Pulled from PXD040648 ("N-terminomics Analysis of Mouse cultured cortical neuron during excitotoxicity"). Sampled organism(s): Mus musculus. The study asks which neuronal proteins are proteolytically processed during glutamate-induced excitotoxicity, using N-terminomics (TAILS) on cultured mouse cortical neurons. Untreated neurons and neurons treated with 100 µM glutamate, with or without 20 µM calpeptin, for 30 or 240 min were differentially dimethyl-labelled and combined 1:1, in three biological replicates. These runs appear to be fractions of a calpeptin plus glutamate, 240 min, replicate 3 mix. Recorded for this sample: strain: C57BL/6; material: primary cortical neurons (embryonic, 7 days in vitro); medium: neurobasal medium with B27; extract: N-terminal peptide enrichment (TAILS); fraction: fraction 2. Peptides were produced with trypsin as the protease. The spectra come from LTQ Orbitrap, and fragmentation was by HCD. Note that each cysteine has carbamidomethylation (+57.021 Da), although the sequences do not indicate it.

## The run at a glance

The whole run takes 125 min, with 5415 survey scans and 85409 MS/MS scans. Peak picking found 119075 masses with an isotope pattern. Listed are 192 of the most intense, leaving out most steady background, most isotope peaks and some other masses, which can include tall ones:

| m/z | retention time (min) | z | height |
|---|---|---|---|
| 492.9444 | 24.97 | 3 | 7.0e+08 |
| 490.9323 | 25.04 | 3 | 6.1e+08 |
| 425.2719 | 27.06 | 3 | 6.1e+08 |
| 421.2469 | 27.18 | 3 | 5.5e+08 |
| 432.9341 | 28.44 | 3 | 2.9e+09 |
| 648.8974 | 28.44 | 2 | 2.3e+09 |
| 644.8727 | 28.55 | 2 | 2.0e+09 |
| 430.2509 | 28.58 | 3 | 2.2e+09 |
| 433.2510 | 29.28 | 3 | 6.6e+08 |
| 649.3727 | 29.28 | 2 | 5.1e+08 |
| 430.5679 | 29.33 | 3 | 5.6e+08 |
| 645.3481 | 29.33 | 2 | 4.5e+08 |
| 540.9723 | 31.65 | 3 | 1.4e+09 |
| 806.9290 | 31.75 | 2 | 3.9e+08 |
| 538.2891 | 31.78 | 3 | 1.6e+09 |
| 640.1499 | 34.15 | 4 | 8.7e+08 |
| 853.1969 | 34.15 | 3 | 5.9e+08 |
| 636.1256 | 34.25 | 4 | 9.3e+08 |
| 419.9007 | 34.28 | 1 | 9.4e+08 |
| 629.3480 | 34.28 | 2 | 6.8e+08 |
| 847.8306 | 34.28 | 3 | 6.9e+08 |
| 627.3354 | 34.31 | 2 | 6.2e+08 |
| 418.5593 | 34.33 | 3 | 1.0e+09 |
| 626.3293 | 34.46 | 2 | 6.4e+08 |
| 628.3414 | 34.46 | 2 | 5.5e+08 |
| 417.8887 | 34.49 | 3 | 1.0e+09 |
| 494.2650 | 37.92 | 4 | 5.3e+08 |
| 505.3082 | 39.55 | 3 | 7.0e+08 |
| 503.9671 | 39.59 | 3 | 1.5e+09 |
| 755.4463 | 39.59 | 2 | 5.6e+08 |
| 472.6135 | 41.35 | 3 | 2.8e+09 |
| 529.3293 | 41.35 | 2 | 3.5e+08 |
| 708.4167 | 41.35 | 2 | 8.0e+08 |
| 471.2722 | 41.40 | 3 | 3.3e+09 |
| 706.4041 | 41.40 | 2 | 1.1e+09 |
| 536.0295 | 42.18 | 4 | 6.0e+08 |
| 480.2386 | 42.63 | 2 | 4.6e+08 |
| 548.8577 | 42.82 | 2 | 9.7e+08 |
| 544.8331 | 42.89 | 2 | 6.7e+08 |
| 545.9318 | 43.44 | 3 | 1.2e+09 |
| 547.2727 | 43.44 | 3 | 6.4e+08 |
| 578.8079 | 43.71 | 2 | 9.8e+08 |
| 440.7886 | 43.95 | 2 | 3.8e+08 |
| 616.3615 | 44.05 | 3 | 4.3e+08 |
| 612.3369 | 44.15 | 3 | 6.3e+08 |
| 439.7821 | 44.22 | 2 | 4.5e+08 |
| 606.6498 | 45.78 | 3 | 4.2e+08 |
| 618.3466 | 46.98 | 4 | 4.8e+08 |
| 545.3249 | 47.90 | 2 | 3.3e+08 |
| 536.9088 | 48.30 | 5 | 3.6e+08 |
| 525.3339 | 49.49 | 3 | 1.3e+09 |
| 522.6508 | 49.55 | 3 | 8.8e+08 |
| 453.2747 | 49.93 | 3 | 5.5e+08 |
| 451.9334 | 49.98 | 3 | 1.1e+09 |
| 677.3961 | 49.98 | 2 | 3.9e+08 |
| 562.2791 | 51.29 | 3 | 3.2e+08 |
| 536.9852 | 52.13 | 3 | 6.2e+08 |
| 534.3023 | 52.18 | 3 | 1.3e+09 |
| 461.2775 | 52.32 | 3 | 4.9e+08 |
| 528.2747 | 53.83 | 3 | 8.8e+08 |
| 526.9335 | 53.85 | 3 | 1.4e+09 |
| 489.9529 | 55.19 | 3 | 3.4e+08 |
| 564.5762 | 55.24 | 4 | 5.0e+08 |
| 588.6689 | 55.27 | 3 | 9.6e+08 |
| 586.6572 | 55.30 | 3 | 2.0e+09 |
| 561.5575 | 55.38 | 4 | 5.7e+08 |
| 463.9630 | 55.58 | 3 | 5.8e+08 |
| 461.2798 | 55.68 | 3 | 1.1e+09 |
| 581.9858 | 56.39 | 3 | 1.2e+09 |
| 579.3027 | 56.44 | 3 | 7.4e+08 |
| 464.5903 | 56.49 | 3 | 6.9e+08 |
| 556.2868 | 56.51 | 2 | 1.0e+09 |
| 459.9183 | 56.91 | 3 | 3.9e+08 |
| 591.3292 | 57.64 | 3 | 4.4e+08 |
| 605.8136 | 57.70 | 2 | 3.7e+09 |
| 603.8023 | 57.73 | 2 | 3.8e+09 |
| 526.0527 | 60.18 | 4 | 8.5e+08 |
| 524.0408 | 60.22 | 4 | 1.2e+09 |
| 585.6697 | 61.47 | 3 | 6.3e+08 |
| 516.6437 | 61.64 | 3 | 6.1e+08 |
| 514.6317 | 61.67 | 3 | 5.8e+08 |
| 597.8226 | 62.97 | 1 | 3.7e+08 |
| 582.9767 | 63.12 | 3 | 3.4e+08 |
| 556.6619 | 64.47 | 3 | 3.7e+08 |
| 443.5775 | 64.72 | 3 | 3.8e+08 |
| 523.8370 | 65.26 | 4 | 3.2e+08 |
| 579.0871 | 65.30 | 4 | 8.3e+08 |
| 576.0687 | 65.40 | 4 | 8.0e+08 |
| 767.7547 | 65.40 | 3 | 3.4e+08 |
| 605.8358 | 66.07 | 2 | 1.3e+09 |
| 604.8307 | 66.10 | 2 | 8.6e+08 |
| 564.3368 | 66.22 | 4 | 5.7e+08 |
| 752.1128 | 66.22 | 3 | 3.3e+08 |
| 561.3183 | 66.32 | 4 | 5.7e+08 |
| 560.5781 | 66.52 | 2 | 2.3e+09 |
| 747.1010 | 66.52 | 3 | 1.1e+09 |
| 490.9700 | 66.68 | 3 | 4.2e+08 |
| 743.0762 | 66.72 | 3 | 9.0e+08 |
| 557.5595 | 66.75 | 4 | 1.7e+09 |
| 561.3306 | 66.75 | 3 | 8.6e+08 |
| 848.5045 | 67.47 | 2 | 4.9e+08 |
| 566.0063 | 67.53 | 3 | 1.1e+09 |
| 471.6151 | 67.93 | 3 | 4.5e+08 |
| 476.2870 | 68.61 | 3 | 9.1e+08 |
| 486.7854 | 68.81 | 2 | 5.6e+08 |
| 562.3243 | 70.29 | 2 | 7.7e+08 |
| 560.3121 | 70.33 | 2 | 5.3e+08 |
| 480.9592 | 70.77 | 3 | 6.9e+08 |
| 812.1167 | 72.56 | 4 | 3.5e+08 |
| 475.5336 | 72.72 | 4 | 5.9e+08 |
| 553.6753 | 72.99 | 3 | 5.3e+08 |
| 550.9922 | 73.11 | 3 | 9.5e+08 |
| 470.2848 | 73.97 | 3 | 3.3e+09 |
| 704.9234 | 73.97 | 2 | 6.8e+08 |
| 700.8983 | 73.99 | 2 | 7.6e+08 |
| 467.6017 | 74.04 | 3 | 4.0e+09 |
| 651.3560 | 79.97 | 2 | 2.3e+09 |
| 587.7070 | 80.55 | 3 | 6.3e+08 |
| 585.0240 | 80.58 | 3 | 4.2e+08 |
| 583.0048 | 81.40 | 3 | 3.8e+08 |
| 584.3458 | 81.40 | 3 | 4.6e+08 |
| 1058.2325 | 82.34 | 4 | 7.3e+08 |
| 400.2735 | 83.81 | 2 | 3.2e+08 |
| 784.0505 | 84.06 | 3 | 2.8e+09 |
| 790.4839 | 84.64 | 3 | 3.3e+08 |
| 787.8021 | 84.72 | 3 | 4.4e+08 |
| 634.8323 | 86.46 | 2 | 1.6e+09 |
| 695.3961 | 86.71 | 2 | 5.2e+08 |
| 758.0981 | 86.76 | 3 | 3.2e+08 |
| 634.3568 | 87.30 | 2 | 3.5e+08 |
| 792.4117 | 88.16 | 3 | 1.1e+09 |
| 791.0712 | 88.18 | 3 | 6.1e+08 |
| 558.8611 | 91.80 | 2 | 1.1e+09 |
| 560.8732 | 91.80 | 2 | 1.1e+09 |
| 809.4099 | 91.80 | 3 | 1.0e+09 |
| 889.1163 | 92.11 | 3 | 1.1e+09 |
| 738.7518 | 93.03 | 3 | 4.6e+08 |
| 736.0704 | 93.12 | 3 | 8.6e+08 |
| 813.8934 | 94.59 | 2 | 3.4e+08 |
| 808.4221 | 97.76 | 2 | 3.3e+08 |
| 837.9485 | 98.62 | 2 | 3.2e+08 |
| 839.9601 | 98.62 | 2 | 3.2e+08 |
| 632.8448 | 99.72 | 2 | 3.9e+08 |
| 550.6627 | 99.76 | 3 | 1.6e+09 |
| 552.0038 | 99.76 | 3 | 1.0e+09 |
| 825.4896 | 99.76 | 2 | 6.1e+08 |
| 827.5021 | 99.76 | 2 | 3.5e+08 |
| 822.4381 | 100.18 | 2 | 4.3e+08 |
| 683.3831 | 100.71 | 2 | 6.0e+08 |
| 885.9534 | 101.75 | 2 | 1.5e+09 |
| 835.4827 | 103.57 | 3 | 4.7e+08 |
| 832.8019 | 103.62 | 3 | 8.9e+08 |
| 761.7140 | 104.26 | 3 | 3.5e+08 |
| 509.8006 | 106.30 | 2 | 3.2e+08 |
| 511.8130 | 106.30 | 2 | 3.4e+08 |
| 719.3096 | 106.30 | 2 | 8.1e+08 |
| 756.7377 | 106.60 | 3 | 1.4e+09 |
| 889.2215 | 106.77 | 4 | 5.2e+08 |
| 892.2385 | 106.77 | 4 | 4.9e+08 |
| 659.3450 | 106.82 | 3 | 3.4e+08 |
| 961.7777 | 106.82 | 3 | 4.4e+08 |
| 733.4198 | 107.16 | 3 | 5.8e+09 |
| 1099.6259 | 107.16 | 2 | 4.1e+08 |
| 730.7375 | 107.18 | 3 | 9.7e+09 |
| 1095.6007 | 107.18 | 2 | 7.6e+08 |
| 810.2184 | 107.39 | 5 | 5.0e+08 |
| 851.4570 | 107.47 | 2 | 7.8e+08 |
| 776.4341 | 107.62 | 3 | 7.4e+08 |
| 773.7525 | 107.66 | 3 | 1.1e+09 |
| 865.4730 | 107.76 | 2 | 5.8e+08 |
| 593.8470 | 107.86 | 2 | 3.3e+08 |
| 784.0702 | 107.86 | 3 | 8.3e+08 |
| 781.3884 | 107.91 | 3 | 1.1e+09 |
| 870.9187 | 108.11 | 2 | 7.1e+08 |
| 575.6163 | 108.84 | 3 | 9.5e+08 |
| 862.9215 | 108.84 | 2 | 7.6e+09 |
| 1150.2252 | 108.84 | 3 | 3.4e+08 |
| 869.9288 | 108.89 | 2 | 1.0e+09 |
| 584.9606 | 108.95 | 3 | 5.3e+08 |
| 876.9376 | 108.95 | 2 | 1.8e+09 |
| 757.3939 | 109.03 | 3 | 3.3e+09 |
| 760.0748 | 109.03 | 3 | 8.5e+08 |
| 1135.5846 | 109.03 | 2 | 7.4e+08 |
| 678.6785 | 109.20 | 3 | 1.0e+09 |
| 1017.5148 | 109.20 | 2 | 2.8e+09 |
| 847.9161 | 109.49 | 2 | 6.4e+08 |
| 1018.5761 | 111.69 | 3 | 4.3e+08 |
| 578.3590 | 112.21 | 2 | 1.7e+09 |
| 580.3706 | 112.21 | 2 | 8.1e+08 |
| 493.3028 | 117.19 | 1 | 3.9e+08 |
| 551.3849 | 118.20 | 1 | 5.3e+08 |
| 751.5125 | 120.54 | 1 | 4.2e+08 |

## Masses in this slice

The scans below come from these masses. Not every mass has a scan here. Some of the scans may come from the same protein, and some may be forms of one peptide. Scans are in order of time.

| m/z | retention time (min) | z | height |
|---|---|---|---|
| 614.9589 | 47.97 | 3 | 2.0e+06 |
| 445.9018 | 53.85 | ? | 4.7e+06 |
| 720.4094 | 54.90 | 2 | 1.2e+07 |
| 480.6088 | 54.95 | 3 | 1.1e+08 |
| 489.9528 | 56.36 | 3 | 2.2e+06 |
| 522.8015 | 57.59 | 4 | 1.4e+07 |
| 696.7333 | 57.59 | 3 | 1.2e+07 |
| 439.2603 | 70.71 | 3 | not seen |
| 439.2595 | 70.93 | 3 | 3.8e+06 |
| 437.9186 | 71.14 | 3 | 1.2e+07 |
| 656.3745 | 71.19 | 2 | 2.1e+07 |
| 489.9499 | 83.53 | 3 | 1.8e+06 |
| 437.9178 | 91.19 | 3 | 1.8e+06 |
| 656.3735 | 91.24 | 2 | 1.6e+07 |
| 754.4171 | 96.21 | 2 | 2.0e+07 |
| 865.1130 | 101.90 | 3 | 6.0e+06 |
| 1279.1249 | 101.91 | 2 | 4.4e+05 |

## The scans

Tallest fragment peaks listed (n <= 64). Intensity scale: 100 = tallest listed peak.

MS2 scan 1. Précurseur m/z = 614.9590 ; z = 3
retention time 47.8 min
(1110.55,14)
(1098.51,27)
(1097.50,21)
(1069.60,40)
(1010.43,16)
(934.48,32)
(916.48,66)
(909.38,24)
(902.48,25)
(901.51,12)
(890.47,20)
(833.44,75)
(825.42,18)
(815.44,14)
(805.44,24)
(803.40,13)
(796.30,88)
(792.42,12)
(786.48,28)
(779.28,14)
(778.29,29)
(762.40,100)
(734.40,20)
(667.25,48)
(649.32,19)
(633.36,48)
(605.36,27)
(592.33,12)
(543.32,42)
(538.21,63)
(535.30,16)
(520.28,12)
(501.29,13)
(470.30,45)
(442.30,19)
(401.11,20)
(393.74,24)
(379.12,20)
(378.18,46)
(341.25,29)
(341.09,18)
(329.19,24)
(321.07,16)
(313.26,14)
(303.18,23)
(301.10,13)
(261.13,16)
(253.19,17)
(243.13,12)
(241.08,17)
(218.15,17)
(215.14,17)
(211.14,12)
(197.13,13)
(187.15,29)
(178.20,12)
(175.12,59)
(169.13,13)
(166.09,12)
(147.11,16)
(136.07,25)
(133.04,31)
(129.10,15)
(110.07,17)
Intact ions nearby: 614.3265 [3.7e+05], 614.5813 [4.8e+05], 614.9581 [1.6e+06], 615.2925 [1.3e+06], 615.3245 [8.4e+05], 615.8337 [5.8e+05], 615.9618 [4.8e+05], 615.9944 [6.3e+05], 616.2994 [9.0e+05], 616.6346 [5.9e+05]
Putative peptide: LAK[+28.0313]EYEATLEECCAK
Certainty: 85%
Protein: Albumin (ALB, P02769, Bos taurus), a common contaminant
Ion assignments: 129.10 is y1-H2O, 133.04 is C(cam) immonium, 136.07 is Y immonium, 147.11 is y1, 187.15 is int. TL-CO, 197.13 is int. TL-H2O, 215.14 is int. TL, 218.15 is y2, 243.13 is int. LE, 313.26 is a3, 321.07 is int. CC, 341.25 is b3, 378.18 is y3, 470.30 is b4, 520.28 is int. AK[+28.0313]EY, 538.21 is y4, 605.36 is a5, 633.36 is b5, 667.25 is y5, 734.40 is a6, 762.40 is b6, 778.29 is y6-H2O, 779.28 is y6-NH3, 796.30 is y6, 805.44 is a7, 815.44 is b7-H2O, 833.44 is b7, 909.38 is y7, 916.48 is b8-H2O, 934.48 is b8, 1010.43 is y8

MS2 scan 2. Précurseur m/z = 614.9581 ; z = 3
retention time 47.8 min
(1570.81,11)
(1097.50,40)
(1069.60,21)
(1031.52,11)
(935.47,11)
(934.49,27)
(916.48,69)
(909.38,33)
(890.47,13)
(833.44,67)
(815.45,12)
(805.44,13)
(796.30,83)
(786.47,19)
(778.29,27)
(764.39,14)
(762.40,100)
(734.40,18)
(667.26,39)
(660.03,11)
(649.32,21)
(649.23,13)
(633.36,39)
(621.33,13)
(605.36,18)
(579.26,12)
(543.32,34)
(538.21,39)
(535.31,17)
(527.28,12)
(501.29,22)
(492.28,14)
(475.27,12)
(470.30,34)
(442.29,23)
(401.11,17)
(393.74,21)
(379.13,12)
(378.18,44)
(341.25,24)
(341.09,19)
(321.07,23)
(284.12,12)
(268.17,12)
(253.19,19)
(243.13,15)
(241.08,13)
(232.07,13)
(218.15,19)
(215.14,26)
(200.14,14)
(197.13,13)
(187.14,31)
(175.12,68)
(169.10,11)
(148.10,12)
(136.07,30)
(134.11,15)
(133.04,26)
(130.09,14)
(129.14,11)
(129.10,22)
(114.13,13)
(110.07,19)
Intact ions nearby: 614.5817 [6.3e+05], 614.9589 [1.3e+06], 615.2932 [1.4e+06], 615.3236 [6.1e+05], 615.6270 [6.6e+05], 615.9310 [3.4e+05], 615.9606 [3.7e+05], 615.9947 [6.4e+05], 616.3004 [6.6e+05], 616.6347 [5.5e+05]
Same precursor as scan 1 and at about the same time. Recurring here: that scan's b7, b8, y2, y3, y4, y5, y6 and y7.
Putative peptide: LAK[+28.0313]EYEATLEECCAK
Certainty: 85%
Protein: Albumin (ALB, P02769, Bos taurus), a common contaminant
Ion assignments: 129.10 is y1-H2O, 130.09 is y1-NH3, 133.04 is C(cam) immonium, 136.07 is Y immonium, 187.14 is int. TL-CO, 197.13 is int. TL-H2O, 200.14 is y2-H2O, 215.14 is int. TL, 218.15 is y2, 232.07 is int. CA, 243.13 is int. LE, 321.07 is int. CC, 341.25 is b3, 378.18 is y3, 470.30 is b4, 538.21 is y4, 605.36 is a5, 633.36 is b5, 667.26 is y5, 762.40 is b6, 778.29 is y6-H2O, 796.30 is y6, 833.44 is b7, 909.38 is y7, 916.48 is b8-H2O, 934.49 is b8

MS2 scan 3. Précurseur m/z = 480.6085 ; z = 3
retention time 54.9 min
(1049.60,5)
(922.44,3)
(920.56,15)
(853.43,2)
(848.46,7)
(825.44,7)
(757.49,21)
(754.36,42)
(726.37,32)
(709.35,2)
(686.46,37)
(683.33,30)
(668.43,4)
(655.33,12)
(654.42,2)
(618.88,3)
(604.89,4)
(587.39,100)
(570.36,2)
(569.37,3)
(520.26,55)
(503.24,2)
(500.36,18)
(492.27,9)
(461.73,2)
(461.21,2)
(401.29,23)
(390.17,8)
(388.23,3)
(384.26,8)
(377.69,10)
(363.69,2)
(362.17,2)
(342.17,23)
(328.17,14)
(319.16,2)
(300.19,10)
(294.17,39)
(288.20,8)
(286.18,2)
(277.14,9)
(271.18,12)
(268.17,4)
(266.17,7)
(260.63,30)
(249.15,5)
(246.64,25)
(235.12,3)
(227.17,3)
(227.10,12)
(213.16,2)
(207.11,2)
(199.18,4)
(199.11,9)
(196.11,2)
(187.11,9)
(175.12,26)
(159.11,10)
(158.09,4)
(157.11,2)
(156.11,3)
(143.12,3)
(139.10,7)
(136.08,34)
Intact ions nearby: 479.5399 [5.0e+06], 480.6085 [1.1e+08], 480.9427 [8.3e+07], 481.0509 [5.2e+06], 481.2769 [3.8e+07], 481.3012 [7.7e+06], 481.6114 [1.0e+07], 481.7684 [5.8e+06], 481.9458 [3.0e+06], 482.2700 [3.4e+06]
Putative peptide: RHPEYAVSVLLR
Certainty: 99%
Protein: Albumin (ALB, P02769, Bos taurus), a common contaminant
Ion assignments: 136.08 is Y immonium, 157.11 is y1-H2O, 158.09 is y1-NH3, 175.12 is y1, 187.11 is b3-H2O++, 196.11 is b3++, 199.11 is int. PE-CO, 199.18 is int. LL-CO, 213.16 is int. VL, 227.10 is int. PE, 227.17 is int. LL, 260.63 is b4++, 266.17 is a2, 268.17 is int. VSV-H2O, 271.18 is y2-NH3, 277.14 is b2-NH3, 286.18 is int. VSV, 288.20 is y2, 294.17 is b2, 300.19 is int. SVL, 342.17 is b5++, 377.69 is b6++, 384.26 is y3-NH3, 390.17 is int. PEY, 401.29 is y3, 461.21 is int. PEYA, 461.73 is b8-H2O++, 492.27 is a4, 500.36 is y4, 503.24 is b4-NH3, 520.26 is b4, 569.37 is y5-H2O, 570.36 is y5-NH3, 587.39 is y5, 655.33 is a5, 683.33 is b5, 686.46 is y6, 726.37 is a6, 754.36 is b6, 757.49 is y7, 825.44 is a7, 853.43 is b7, 920.56 is y8, 1049.60 is y9

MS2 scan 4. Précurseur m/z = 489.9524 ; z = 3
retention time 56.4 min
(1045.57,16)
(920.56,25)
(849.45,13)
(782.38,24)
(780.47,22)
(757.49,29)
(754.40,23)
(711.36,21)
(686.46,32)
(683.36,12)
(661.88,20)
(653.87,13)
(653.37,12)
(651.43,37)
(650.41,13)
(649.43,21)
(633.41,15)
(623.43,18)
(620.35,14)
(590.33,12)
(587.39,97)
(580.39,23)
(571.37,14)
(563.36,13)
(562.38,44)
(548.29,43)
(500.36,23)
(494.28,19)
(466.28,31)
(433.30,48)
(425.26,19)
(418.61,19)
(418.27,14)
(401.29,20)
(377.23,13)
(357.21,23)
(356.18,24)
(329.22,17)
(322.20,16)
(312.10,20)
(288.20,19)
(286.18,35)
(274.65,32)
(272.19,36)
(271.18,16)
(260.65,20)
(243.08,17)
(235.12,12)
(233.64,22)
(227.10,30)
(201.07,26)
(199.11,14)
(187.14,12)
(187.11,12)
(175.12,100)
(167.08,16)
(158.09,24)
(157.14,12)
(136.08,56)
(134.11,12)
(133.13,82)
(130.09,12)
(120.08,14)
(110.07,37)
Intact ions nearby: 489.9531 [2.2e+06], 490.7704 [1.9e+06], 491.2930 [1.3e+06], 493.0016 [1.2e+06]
Compared with scan 3, the neutral mass is about 28.03 Da heavier. Shared peaks include that scan's y1, y2, y3, y4, y5, y6, y7 and y8. Moved by the same mass, divided by the ion's charge: scan 3's b2 to 322.20, b4 to 548.29, b4++ to 274.65, b5 to 711.36, b5++ to 356.18.
Putative peptide: R[+28.0313]HPEYAVSVLLR
Certainty: 85%
Protein: Albumin (ALB, P02769, Bos taurus), a common contaminant
Ion assignments: 110.07 is H immonium, 136.08 is Y immonium, 157.14 is a1, 158.09 is y1-NH3, 175.12 is y1, 187.11 is int. VS, 199.11 is int. PE-CO, 227.10 is int. PE, 271.18 is y2-NH3, 274.65 is b4++, 286.18 is int. VSV, 288.20 is y2, 322.20 is b2, 356.18 is b5++, 357.21 is int. AVSV, 401.29 is y3, 500.36 is y4, 548.29 is b4, 587.39 is y5, 683.36 is a5, 686.46 is y6, 711.36 is b5, 754.40 is a6, 757.49 is y7, 782.38 is b6, 920.56 is y8

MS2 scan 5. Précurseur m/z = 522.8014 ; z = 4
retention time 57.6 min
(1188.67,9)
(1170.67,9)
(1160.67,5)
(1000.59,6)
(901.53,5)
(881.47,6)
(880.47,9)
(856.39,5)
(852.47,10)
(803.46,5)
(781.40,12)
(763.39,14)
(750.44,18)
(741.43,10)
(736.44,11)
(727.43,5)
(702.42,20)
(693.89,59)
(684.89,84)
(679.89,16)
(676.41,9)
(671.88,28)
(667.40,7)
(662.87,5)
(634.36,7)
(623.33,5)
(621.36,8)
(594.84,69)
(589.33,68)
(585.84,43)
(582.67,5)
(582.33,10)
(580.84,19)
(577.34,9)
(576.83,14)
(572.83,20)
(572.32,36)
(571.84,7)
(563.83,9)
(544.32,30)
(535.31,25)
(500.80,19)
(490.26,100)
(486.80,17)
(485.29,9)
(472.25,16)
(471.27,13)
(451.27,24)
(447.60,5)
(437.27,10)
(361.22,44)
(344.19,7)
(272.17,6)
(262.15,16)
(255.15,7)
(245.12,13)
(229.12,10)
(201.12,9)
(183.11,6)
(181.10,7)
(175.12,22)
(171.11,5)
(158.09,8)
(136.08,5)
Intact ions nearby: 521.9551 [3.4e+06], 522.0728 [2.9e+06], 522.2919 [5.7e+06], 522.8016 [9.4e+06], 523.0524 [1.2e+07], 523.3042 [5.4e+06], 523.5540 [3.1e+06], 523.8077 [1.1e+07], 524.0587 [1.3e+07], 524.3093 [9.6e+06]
Putative peptide: YTRK[+28.0313]VPQVSTPTLVEVSR
Certainty: 85%
Protein: Albumin (ALB, P02769, Bos taurus), a common contaminant
Ion assignments: 136.08 is Y immonium, 158.09 is y1-NH3, 175.12 is y1, 201.12 is int. VE-CO, 229.12 is int. VE, 245.12 is y2-NH3, 262.15 is y2, 361.22 is y3, 451.27 is b7++, 472.25 is y4-H2O, 490.26 is y4, 500.80 is b8++, 535.31 is b9-H2O++, 544.32 is b9++, 585.84 is b10-H2O++, 589.33 is y5, 594.84 is b10++, 634.36 is b11-H2O++, 676.41 is b5, 684.89 is b12-H2O++, 693.89 is b12++, 702.42 is y6, 741.43 is b13-H2O++, 750.44 is b13++, 803.46 is y7, 901.53 is b7, 1000.59 is b8, 1170.67 is b10-H2O, 1188.67 is b10

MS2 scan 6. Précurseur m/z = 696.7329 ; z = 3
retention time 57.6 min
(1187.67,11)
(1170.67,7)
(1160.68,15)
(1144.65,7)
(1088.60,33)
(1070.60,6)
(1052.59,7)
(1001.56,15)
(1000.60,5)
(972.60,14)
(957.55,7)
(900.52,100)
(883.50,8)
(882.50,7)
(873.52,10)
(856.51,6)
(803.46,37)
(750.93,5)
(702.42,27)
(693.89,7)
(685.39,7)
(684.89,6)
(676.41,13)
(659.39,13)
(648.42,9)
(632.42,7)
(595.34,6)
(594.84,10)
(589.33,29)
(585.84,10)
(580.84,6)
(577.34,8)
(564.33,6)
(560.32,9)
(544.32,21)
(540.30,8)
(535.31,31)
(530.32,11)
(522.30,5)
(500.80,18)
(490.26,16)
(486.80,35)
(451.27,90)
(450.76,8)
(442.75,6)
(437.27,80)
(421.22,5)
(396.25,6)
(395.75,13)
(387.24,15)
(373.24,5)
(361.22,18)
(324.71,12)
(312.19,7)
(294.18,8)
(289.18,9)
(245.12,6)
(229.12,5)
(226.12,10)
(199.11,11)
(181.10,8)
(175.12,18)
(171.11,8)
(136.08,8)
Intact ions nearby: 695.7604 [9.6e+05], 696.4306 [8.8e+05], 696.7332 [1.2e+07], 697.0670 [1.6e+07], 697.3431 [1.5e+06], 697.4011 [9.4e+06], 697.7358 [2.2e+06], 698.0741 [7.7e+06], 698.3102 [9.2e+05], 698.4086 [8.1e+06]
The same neutral mass as scan 5, in a different charge state and at about the same time. Recurring here: that scan's b10++, b12++, y1, y3, y4, y5, y6 and y7.
Putative peptide: YTRK[+28.0313]VPQVSTPTLVEVSR
Certainty: 90%
Protein: Albumin (ALB, P02769, Bos taurus), a common contaminant
Ion assignments: 136.08 is Y immonium, 171.11 is int. TP-CO, 175.12 is y1, 181.10 is int. TP-H2O, 199.11 is int. TP, 226.12 is int. PQ, 229.12 is int. VE, 245.12 is y2-NH3, 289.18 is b4++, 294.18 is int. PTL-H2O, 312.19 is int. PTL, 361.22 is y3, 387.24 is b6++, 421.22 is b3, 442.75 is b7-NH3++, 450.76 is y8++, 451.27 is b7++, 490.26 is y4, 500.80 is b8++, 535.31 is b9-H2O++, 540.30 is int. PTLVE, 544.32 is b9++, 560.32 is b4-NH3, 585.84 is b10-H2O++, 589.33 is y5, 594.84 is b10++, 648.42 is a5, 659.39 is b5-NH3, 676.41 is b5, 684.89 is b12-H2O++, 685.39 is y6-NH3, 693.89 is b12++, 702.42 is y6, 803.46 is y7, 882.50 is y8-H2O, 883.50 is y8-H2O iso1, 900.52 is y8, 957.55 is b17++, 972.60 is a8, 1000.60 is b8, 1001.56 is y9, 1070.60 is b9-NH3, 1088.60 is y10, 1170.67 is b10-H2O, 1187.67 is y11

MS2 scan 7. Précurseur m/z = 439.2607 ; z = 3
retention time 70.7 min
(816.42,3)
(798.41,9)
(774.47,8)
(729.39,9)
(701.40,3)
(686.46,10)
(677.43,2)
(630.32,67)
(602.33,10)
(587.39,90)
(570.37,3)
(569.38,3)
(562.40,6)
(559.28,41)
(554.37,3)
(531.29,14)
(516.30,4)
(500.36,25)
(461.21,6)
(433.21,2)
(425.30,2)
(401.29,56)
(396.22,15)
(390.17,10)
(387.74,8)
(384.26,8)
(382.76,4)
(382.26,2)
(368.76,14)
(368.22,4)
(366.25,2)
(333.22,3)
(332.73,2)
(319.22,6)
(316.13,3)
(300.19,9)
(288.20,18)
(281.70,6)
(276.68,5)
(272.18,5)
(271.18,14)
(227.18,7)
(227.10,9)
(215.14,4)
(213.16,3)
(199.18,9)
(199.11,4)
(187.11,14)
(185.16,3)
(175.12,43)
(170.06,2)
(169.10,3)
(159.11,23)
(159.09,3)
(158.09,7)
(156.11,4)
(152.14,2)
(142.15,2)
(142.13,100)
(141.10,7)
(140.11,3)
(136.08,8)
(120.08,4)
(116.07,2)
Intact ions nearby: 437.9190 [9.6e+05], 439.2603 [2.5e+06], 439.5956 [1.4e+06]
Against scan 3, the neutral mass is about 124.04 Da lighter. Recurring here: scan 3's y1, y2, y3, y4, y5 and y6. Moved by the same mass: scan 3's b4 to 396.22 (b3 here), b5 to 559.28 (b4 here), b6 to 630.32 (b5 here), b7 to 729.39 (b6 here).
Putative peptide: [+32.0564]-HPEYAVSVLLR
Certainty: 90%
Protein: Albumin (ALB, P02769, Bos taurus), a common contaminant
Ion assignments: 136.08 is Y immonium, 142.13 is a1, 158.09 is y1-NH3, 159.11 is int. VS-CO, 169.10 is int. VS-H2O, 175.12 is y1, 185.16 is int. VL-CO, 187.11 is int. VS, 199.11 is int. PE-CO, 199.18 is int. LL-CO, 213.16 is int. VL, 227.10 is int. PE, 227.18 is int. LL, 271.18 is y2-NH3, 288.20 is y2, 300.19 is int. SVL, 368.22 is a3, 384.26 is y3-NH3, 390.17 is int. PEY, 396.22 is b3, 401.29 is y3, 461.21 is int. PEYA, 500.36 is y4, 516.30 is y9-H2O++, 531.29 is a4, 559.28 is b4, 569.38 is y5-H2O, 570.37 is y5-NH3, 587.39 is y5, 602.33 is a5, 630.32 is b5, 686.46 is y6, 729.39 is b6, 798.41 is b7-H2O, 816.42 is b7

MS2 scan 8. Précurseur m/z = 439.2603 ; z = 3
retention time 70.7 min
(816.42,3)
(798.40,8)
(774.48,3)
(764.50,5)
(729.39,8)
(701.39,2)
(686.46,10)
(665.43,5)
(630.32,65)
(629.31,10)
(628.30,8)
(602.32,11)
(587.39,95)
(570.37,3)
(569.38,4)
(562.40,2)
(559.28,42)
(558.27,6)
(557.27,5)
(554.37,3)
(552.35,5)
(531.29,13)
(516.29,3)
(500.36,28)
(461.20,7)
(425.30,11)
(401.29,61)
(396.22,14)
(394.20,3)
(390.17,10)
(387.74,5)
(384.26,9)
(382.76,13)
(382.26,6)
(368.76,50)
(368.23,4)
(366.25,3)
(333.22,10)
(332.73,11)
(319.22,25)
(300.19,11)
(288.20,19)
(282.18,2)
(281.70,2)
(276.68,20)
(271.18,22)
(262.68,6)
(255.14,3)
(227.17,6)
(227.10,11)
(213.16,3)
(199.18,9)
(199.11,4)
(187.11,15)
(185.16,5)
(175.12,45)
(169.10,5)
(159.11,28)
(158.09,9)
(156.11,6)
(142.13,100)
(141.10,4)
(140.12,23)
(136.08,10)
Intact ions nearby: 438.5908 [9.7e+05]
The same precursor as scan 7 and at about the same time. Recurring here: scan 7's b6, b7, y1, y2, y3, y4, y5 and y6.
Putative peptide: [+32.0564]-HPEYAVSVLLR
Certainty: 90%
Protein: Albumin (ALB, P02769, Bos taurus), a common contaminant
Ion assignments: 136.08 is Y immonium, 142.13 is a1, 158.09 is y1-NH3, 159.11 is int. VS-CO, 169.10 is int. VS-H2O, 175.12 is y1, 185.16 is int. VL-CO, 187.11 is int. VS, 199.11 is int. PE-CO, 199.18 is int. LL-CO, 213.16 is int. VL, 227.10 is int. PE, 227.17 is int. LL, 271.18 is y2-NH3, 282.18 is int. SVL-H2O, 288.20 is y2, 300.19 is int. SVL, 368.23 is a3, 384.26 is y3-NH3, 390.17 is int. PEY, 396.22 is b3, 401.29 is y3, 461.20 is int. PEYA, 500.36 is y4, 516.29 is y9-H2O++, 531.29 is a4, 559.28 is b4, 569.38 is y5-H2O, 570.37 is y5-NH3, 587.39 is y5, 602.32 is a5, 630.32 is b5, 686.46 is y6, 701.39 is a6, 729.39 is b6, 798.40 is b7-H2O, 816.42 is b7

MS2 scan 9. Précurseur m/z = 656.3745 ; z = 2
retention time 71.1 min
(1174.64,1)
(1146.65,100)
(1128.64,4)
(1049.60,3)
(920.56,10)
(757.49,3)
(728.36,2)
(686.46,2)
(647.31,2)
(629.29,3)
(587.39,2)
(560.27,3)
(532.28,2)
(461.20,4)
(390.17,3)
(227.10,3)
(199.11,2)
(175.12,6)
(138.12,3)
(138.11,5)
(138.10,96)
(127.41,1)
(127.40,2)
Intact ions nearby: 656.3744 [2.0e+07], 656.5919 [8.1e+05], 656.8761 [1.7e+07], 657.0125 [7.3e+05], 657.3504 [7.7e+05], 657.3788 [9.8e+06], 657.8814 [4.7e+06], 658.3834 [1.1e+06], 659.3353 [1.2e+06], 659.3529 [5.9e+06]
Relative to scan 4, this peptide measures about 156.10 Da lighter. The peaks in common include that scan's y1, y5, y6, y7 and y8.
Putative peptide: [+28.0313]-HPEYAVSVLLR
Certainty: 90%
Protein: Albumin (ALB, P02769, Bos taurus), a common contaminant
Ion assignments: 138.10 is a1, 175.12 is y1, 199.11 is int. PE-CO, 227.10 is int. PE, 390.17 is int. PEY, 461.20 is int. PEYA, 560.27 is int. PEYAV, 587.39 is y5, 647.31 is int. PEYAVS, 686.46 is y6, 757.49 is y7, 920.56 is y8, 1049.60 is y9, 1128.64 is y10-H2O, 1146.65 is y10

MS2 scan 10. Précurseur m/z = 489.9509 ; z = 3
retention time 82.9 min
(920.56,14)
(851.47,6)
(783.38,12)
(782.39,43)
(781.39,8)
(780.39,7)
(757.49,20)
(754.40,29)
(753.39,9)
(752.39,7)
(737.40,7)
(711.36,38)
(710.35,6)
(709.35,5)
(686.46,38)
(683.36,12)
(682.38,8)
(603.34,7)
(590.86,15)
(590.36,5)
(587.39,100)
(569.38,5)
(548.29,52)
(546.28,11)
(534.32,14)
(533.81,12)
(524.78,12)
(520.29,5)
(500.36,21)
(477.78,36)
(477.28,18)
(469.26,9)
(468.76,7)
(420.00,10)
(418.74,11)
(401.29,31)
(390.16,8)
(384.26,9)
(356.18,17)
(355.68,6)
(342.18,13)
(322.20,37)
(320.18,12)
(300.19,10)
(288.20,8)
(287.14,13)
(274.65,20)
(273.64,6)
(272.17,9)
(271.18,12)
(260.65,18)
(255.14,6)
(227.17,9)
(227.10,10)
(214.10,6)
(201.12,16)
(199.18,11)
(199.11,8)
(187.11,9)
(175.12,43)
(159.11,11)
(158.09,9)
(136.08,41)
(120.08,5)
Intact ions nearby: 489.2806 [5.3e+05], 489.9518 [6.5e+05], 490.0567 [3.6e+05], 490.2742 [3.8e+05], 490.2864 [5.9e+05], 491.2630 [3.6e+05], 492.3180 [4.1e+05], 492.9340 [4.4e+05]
Same precursor as scan 4, but 27 min later. A modification may sit on another residue here, which would move the fragments between the two sites. The peaks in common include scan 4's y1, y2, y3, y4, y5, y6, y7 and y8.
Putative peptide: [+28.0313]-RHPEYAVSVLLR
Certainty: 90%
Protein: Albumin (ALB, P02769, Bos taurus), a common contaminant
Ion assignments: 136.08 is Y immonium, 158.09 is y1-NH3, 159.11 is int. VS-CO, 175.12 is y1, 187.11 is int. VS, 199.11 is int. PE-CO, 199.18 is int. LL-CO, 201.12 is b3-H2O++, 227.10 is int. PE, 227.17 is int. LL, 271.18 is y2-NH3, 274.65 is b4++, 288.20 is y2, 300.19 is int. SVL, 322.20 is b2, 356.18 is b5++, 384.26 is y3-NH3, 390.16 is int. PEY, 401.29 is y3, 500.36 is y4, 548.29 is b4, 569.38 is y5-H2O, 587.39 is y5, 683.36 is a5, 686.46 is y6, 711.36 is b5, 754.40 is a6, 757.49 is y7, 782.39 is b6, 920.56 is y8

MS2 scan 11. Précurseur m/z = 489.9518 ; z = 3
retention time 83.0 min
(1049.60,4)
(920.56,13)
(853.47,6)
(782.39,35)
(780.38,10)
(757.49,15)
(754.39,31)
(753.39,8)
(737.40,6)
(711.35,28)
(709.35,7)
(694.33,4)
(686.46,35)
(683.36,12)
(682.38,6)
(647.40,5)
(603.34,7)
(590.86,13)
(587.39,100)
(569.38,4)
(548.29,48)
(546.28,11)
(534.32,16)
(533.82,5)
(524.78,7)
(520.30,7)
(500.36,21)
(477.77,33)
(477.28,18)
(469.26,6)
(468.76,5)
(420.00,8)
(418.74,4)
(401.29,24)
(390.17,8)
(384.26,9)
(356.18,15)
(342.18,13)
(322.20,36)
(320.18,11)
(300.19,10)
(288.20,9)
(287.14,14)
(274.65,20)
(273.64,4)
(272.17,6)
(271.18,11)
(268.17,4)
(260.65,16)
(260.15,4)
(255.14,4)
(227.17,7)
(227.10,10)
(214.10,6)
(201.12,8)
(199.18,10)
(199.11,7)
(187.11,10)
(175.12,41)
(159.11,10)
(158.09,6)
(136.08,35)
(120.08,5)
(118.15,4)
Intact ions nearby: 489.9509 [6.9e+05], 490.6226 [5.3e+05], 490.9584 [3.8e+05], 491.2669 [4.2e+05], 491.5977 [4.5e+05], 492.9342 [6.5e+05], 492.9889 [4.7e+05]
Same precursor as scan 4, but 27 min later. The peaks in common include that scan's y1, y2, y3, y4, y5, y6, y7 and y8.
Putative peptide: R[+28.0313]HPEYAVSVLLR
Certainty: 90%
Protein: Albumin (ALB, P02769, Bos taurus), a common contaminant
Ion assignments: 136.08 is Y immonium, 158.09 is y1-NH3, 159.11 is int. VS-CO, 175.12 is y1, 187.11 is int. VS, 199.11 is int. PE-CO, 199.18 is int. LL-CO, 201.12 is b3-H2O++, 227.10 is int. PE, 227.17 is int. LL, 271.18 is y2-NH3, 274.65 is b4++, 288.20 is y2, 300.19 is int. SVL, 322.20 is b2, 356.18 is b5++, 384.26 is y3-NH3, 390.17 is int. PEY, 401.29 is y3, 500.36 is y4, 520.30 is a4, 548.29 is b4, 569.38 is y5-H2O, 587.39 is y5, 683.36 is a5, 686.46 is y6, 694.33 is b5-NH3, 711.35 is b5, 754.39 is a6, 757.49 is y7, 782.39 is b6, 920.56 is y8, 1049.60 is y9

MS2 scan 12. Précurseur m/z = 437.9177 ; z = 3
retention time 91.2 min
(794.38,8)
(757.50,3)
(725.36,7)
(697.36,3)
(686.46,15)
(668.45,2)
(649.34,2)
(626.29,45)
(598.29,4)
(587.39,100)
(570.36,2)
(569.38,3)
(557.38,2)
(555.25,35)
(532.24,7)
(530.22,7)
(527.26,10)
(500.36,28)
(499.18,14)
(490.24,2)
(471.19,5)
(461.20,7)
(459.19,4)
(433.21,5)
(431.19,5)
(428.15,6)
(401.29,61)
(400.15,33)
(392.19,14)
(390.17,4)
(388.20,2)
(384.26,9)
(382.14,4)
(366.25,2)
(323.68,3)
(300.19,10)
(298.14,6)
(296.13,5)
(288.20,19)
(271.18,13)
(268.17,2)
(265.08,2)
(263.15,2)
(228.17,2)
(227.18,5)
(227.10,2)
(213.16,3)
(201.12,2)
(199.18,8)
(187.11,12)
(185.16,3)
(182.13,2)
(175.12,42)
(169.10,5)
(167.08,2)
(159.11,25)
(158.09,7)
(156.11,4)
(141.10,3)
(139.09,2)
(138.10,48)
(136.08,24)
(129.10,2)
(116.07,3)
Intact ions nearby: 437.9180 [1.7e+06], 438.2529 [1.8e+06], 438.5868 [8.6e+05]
Same neutral mass as scan 9, in a different charge state, but 20 min later. The peaks in common include that scan's y1, y5, y6 and y7.
Putative peptide: [+28.0313]-HPEYAVSVLLR
Certainty: 90%
Protein: Albumin (ALB, P02769, Bos taurus), a common contaminant
Ion assignments: 136.08 is Y immonium, 158.09 is y1-NH3, 159.11 is int. VS-CO, 175.12 is y1, 185.16 is int. VL-CO, 187.11 is int. VS, 199.18 is int. LL-CO, 213.16 is int. VL, 227.10 is int. PE, 227.18 is int. LL, 263.15 is b2, 271.18 is y2-NH3, 288.20 is y2, 300.19 is int. SVL, 384.26 is y3-NH3, 390.17 is int. PEY, 392.19 is b3, 401.29 is y3, 461.20 is int. PEYA, 500.36 is y4, 527.26 is a4, 555.25 is b4, 569.38 is y5-H2O, 570.36 is y5-NH3, 587.39 is y5, 626.29 is b5, 668.45 is y6-H2O, 686.46 is y6, 697.36 is a6, 725.36 is b6, 757.50 is y7, 794.38 is b7-H2O

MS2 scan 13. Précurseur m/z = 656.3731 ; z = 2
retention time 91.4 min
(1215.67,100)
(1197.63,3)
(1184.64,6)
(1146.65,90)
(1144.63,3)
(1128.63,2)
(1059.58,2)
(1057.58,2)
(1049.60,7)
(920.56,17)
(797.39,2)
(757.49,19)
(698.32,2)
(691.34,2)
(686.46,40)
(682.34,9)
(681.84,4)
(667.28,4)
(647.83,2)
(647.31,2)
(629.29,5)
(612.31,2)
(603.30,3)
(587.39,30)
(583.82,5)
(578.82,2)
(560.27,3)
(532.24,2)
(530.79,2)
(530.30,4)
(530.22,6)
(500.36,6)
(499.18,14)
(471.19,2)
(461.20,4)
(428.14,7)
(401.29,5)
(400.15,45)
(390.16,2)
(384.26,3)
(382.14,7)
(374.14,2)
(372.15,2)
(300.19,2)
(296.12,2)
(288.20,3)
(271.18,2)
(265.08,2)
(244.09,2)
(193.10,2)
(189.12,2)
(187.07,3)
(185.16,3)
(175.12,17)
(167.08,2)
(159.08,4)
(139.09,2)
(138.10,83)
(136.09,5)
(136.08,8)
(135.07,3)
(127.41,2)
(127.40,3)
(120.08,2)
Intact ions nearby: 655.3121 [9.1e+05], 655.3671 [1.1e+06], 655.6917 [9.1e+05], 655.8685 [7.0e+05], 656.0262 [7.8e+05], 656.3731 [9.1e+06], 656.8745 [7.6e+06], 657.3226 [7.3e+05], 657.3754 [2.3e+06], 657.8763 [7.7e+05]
Same neutral mass as scan 12, at another charge and at about the same time. The peaks in common include that scan's y1, y2, y3, y4, y5, y6 and y7.
Putative peptide: [+28.0313]-HPEYAVSVLLR
Certainty: 90%
Protein: Albumin (ALB, P02769, Bos taurus), a common contaminant
Ion assignments: 136.08 is Y immonium, 175.12 is y1, 271.18 is y2-NH3, 288.20 is y2, 300.19 is int. SVL, 372.15 is int. PEY-H2O, 384.26 is y3-NH3, 390.16 is int. PEY, 401.29 is y3, 461.20 is int. PEYA, 500.36 is y4, 560.27 is int. PEYAV, 587.39 is y5, 686.46 is y6, 757.49 is y7, 920.56 is y8, 1049.60 is y9, 1146.65 is y10

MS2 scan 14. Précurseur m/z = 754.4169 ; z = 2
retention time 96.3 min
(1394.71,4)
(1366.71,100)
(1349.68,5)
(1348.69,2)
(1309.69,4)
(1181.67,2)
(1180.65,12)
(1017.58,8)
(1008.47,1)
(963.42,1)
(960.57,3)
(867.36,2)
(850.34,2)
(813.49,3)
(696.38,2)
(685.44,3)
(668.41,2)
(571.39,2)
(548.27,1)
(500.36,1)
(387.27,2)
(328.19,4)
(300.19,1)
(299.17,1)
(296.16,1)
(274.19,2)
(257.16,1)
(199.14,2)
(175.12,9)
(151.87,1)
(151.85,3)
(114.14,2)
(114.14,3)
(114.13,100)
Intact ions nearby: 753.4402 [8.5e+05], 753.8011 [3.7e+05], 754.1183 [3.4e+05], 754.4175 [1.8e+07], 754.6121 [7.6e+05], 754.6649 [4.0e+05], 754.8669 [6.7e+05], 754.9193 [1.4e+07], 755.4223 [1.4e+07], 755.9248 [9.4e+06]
Putative peptide: [+28.0313]-LGEYGFQNALIVR
Certainty: 55%
Next best: [+28.0313]-LGEYGFQNAILVR (prob. 35%)
These differ only by I and L, which have the same mass.
Protein: Albumin (ALB, P02769, Bos taurus), a common contaminant
Ion assignments under the best match: 114.13 is a1, 175.12 is y1, 199.14 is b2, 257.16 is y2-NH3, 274.19 is y2, 299.17 is int. NAL, 300.19 is a3, 328.19 is b3, 387.27 is y3, 500.36 is y4, 548.27 is b5, 571.39 is y5, 668.41 is y6-NH3, 685.44 is y6, 813.49 is y7, 960.57 is y8, 1008.47 is b9, 1017.58 is y9, 1180.65 is y10, 1309.69 is y11, 1349.68 is y12-NH3, 1366.71 is y12

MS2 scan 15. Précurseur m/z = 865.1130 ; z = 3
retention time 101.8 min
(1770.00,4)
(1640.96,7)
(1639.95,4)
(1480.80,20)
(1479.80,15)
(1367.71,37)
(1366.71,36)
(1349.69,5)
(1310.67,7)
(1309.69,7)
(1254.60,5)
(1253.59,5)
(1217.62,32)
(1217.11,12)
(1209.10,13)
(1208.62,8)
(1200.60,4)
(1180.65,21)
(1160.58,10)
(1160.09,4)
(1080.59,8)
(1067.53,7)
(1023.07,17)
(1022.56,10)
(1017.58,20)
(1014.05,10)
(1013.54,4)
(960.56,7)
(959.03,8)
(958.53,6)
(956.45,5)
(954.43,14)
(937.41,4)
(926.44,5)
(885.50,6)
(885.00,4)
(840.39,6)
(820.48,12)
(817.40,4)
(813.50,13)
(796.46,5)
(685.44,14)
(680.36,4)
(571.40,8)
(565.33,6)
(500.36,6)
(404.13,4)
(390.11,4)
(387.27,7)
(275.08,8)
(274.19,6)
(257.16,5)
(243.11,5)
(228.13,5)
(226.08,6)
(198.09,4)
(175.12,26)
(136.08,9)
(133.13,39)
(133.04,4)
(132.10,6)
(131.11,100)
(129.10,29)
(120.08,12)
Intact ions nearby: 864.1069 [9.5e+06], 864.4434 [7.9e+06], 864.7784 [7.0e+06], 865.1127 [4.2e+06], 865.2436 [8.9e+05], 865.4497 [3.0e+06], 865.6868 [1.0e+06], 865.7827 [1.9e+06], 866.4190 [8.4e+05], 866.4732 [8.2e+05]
Putative peptide: [+32.0564]-QNCDQFEK[+32.0564]LGEYGFQNALIVR
Certainty: 90%
Protein: Albumin (ALB, P02769, Bos taurus), a common contaminant
Ion assignments: 120.08 is F immonium, 133.04 is C(cam) immonium, 133.13 is a1, 136.08 is Y immonium, 175.12 is y1, 243.11 is int. QN, 257.16 is y2-NH3, 274.19 is y2, 275.08 is int. NC, 387.27 is y3, 390.11 is int. NCD, 404.13 is int. CDQ, 500.36 is y4, 565.33 is int. QFEK[+32.0564], 571.40 is y5, 685.44 is y6, 796.46 is y7-NH3, 813.50 is y7, 817.40 is b13++, 820.48 is y14++, 885.00 is y15++, 885.50 is y15++ iso1, 958.53 is y16++, 959.03 is y16++ iso1, 960.56 is y8, 1013.54 is y17-H2O++, 1014.05 is y17-NH3++, 1017.58 is y9, 1022.56 is y17++, 1023.07 is y17++ iso1, 1160.09 is y19++, 1160.58 is b19++, 1180.65 is y10, 1217.11 is y20++, 1217.62 is y20++ iso1, 1309.69 is y11, 1349.69 is y12-NH3, 1366.71 is y12, 1367.71 is y12 iso1, 1479.80 is y13, 1480.80 is y13 iso1, 1639.95 is y14, 1640.96 is y14 iso1

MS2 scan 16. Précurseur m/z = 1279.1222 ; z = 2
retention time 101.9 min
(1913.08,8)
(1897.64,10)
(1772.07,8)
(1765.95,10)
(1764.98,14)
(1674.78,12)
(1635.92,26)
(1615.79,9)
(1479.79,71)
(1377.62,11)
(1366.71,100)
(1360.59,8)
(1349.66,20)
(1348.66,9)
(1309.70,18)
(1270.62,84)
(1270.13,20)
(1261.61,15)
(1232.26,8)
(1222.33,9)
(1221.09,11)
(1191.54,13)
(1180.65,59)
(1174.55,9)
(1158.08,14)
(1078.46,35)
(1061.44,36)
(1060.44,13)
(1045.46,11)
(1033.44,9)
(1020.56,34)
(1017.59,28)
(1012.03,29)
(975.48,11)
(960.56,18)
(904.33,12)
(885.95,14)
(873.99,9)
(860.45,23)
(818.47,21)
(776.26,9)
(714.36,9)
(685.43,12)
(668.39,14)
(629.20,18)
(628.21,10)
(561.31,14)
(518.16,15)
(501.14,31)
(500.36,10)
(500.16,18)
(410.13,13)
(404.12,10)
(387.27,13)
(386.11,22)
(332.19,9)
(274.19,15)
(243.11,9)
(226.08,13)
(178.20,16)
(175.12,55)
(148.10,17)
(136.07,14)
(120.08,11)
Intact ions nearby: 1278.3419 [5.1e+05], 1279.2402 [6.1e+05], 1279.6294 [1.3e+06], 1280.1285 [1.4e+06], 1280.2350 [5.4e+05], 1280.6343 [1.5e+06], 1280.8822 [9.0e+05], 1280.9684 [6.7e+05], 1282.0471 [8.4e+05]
Relative to scan 15, this peptide measures about 36.09 Da lighter. Recurring here: that scan's y4, y6, y8, y9, y10, y11, y12 and y13.
Putative peptide: QNCDQFEK[+28.0313]LGEYGFQNALIVR
Certainty: 90%
Protein: Albumin (ALB, P02769, Bos taurus), a common contaminant
Ion assignments: 120.08 is F immonium, 136.07 is Y immonium, 175.12 is y1, 226.08 is b2-NH3, 243.11 is b2, 274.19 is y2, 386.11 is b3-NH3, 387.27 is y3, 404.12 is int. CDQ, 500.16 is b4-H2O, 500.36 is y4, 501.14 is b4-NH3, 518.16 is b4, 561.31 is int. QFEK[+28.0313], 628.21 is b5-H2O, 629.20 is b5-NH3, 685.43 is y6, 776.26 is b6-NH3, 818.47 is y14++, 873.99 is y15-H2O++, 904.33 is b7-H2O, 960.56 is y8, 1012.03 is y17-NH3++, 1017.59 is y9, 1020.56 is y17++, 1060.44 is b8-H2O, 1061.44 is b8-NH3, 1078.46 is b8, 1158.08 is y19++, 1180.65 is y10, 1191.54 is b9, 1270.13 is precursor-H2O++, 1270.62 is precursor-NH3++, 1309.70 is y11, 1349.66 is y12-NH3, 1360.59 is b11-NH3, 1366.71 is y12, 1377.62 is b11, 1479.79 is y13, 1635.92 is y14, 1764.98 is y15

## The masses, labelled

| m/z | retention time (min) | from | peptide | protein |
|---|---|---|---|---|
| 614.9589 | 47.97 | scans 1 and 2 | LAK[+28.0313]EYEATLEECCAK | ALB of Bos taurus, a contaminant |
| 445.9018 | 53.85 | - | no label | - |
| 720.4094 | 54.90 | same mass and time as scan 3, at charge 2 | RHPEYAVSVLLR | ALB of Bos taurus, a contaminant |
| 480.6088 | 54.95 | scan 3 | RHPEYAVSVLLR | ALB of Bos taurus, a contaminant |
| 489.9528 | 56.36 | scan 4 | R[+28.0313]HPEYAVSVLLR | ALB of Bos taurus, a contaminant |
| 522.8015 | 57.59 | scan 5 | YTRK[+28.0313]VPQVSTPTLVEVSR | ALB of Bos taurus, a contaminant |
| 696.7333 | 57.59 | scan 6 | YTRK[+28.0313]VPQVSTPTLVEVSR | ALB of Bos taurus, a contaminant |
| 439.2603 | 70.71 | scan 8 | [+32.0564]-HPEYAVSVLLR | ALB of Bos taurus, a contaminant |
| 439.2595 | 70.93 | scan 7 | [+32.0564]-HPEYAVSVLLR | ALB of Bos taurus, a contaminant |
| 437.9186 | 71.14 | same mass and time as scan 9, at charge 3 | [+28.0313]-HPEYAVSVLLR | ALB of Bos taurus, a contaminant |
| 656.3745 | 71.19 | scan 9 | [+28.0313]-HPEYAVSVLLR | ALB of Bos taurus, a contaminant |
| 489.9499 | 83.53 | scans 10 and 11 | [+28.0313]-RHPEYAVSVLLR | ALB of Bos taurus, a contaminant |
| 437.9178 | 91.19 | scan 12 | [+28.0313]-HPEYAVSVLLR | ALB of Bos taurus, a contaminant |
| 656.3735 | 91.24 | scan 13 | [+28.0313]-HPEYAVSVLLR | ALB of Bos taurus, a contaminant |
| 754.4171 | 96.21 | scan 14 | [+28.0313]-LGEYGFQNALIVR (I or L uncertain) | ALB of Bos taurus, a contaminant |
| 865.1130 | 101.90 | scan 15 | [+32.0564]-QNCDQFEK[+32.0564]LGEYGFQNALIVR | ALB of Bos taurus, a contaminant |
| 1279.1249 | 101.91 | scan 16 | QNCDQFEK[+28.0313]LGEYGFQNALIVR | ALB of Bos taurus, a contaminant |

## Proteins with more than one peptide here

- Scans 1, 2, 3, 4, 5, 6, 7, 8, 9, 10, 11, 12, 13, 14, 15 and 16: 6 peptides of Albumin (ALB, P02769, Bos taurus), a common contaminant. These scans cover residues 360-386 and 413-451 of its 607 residues.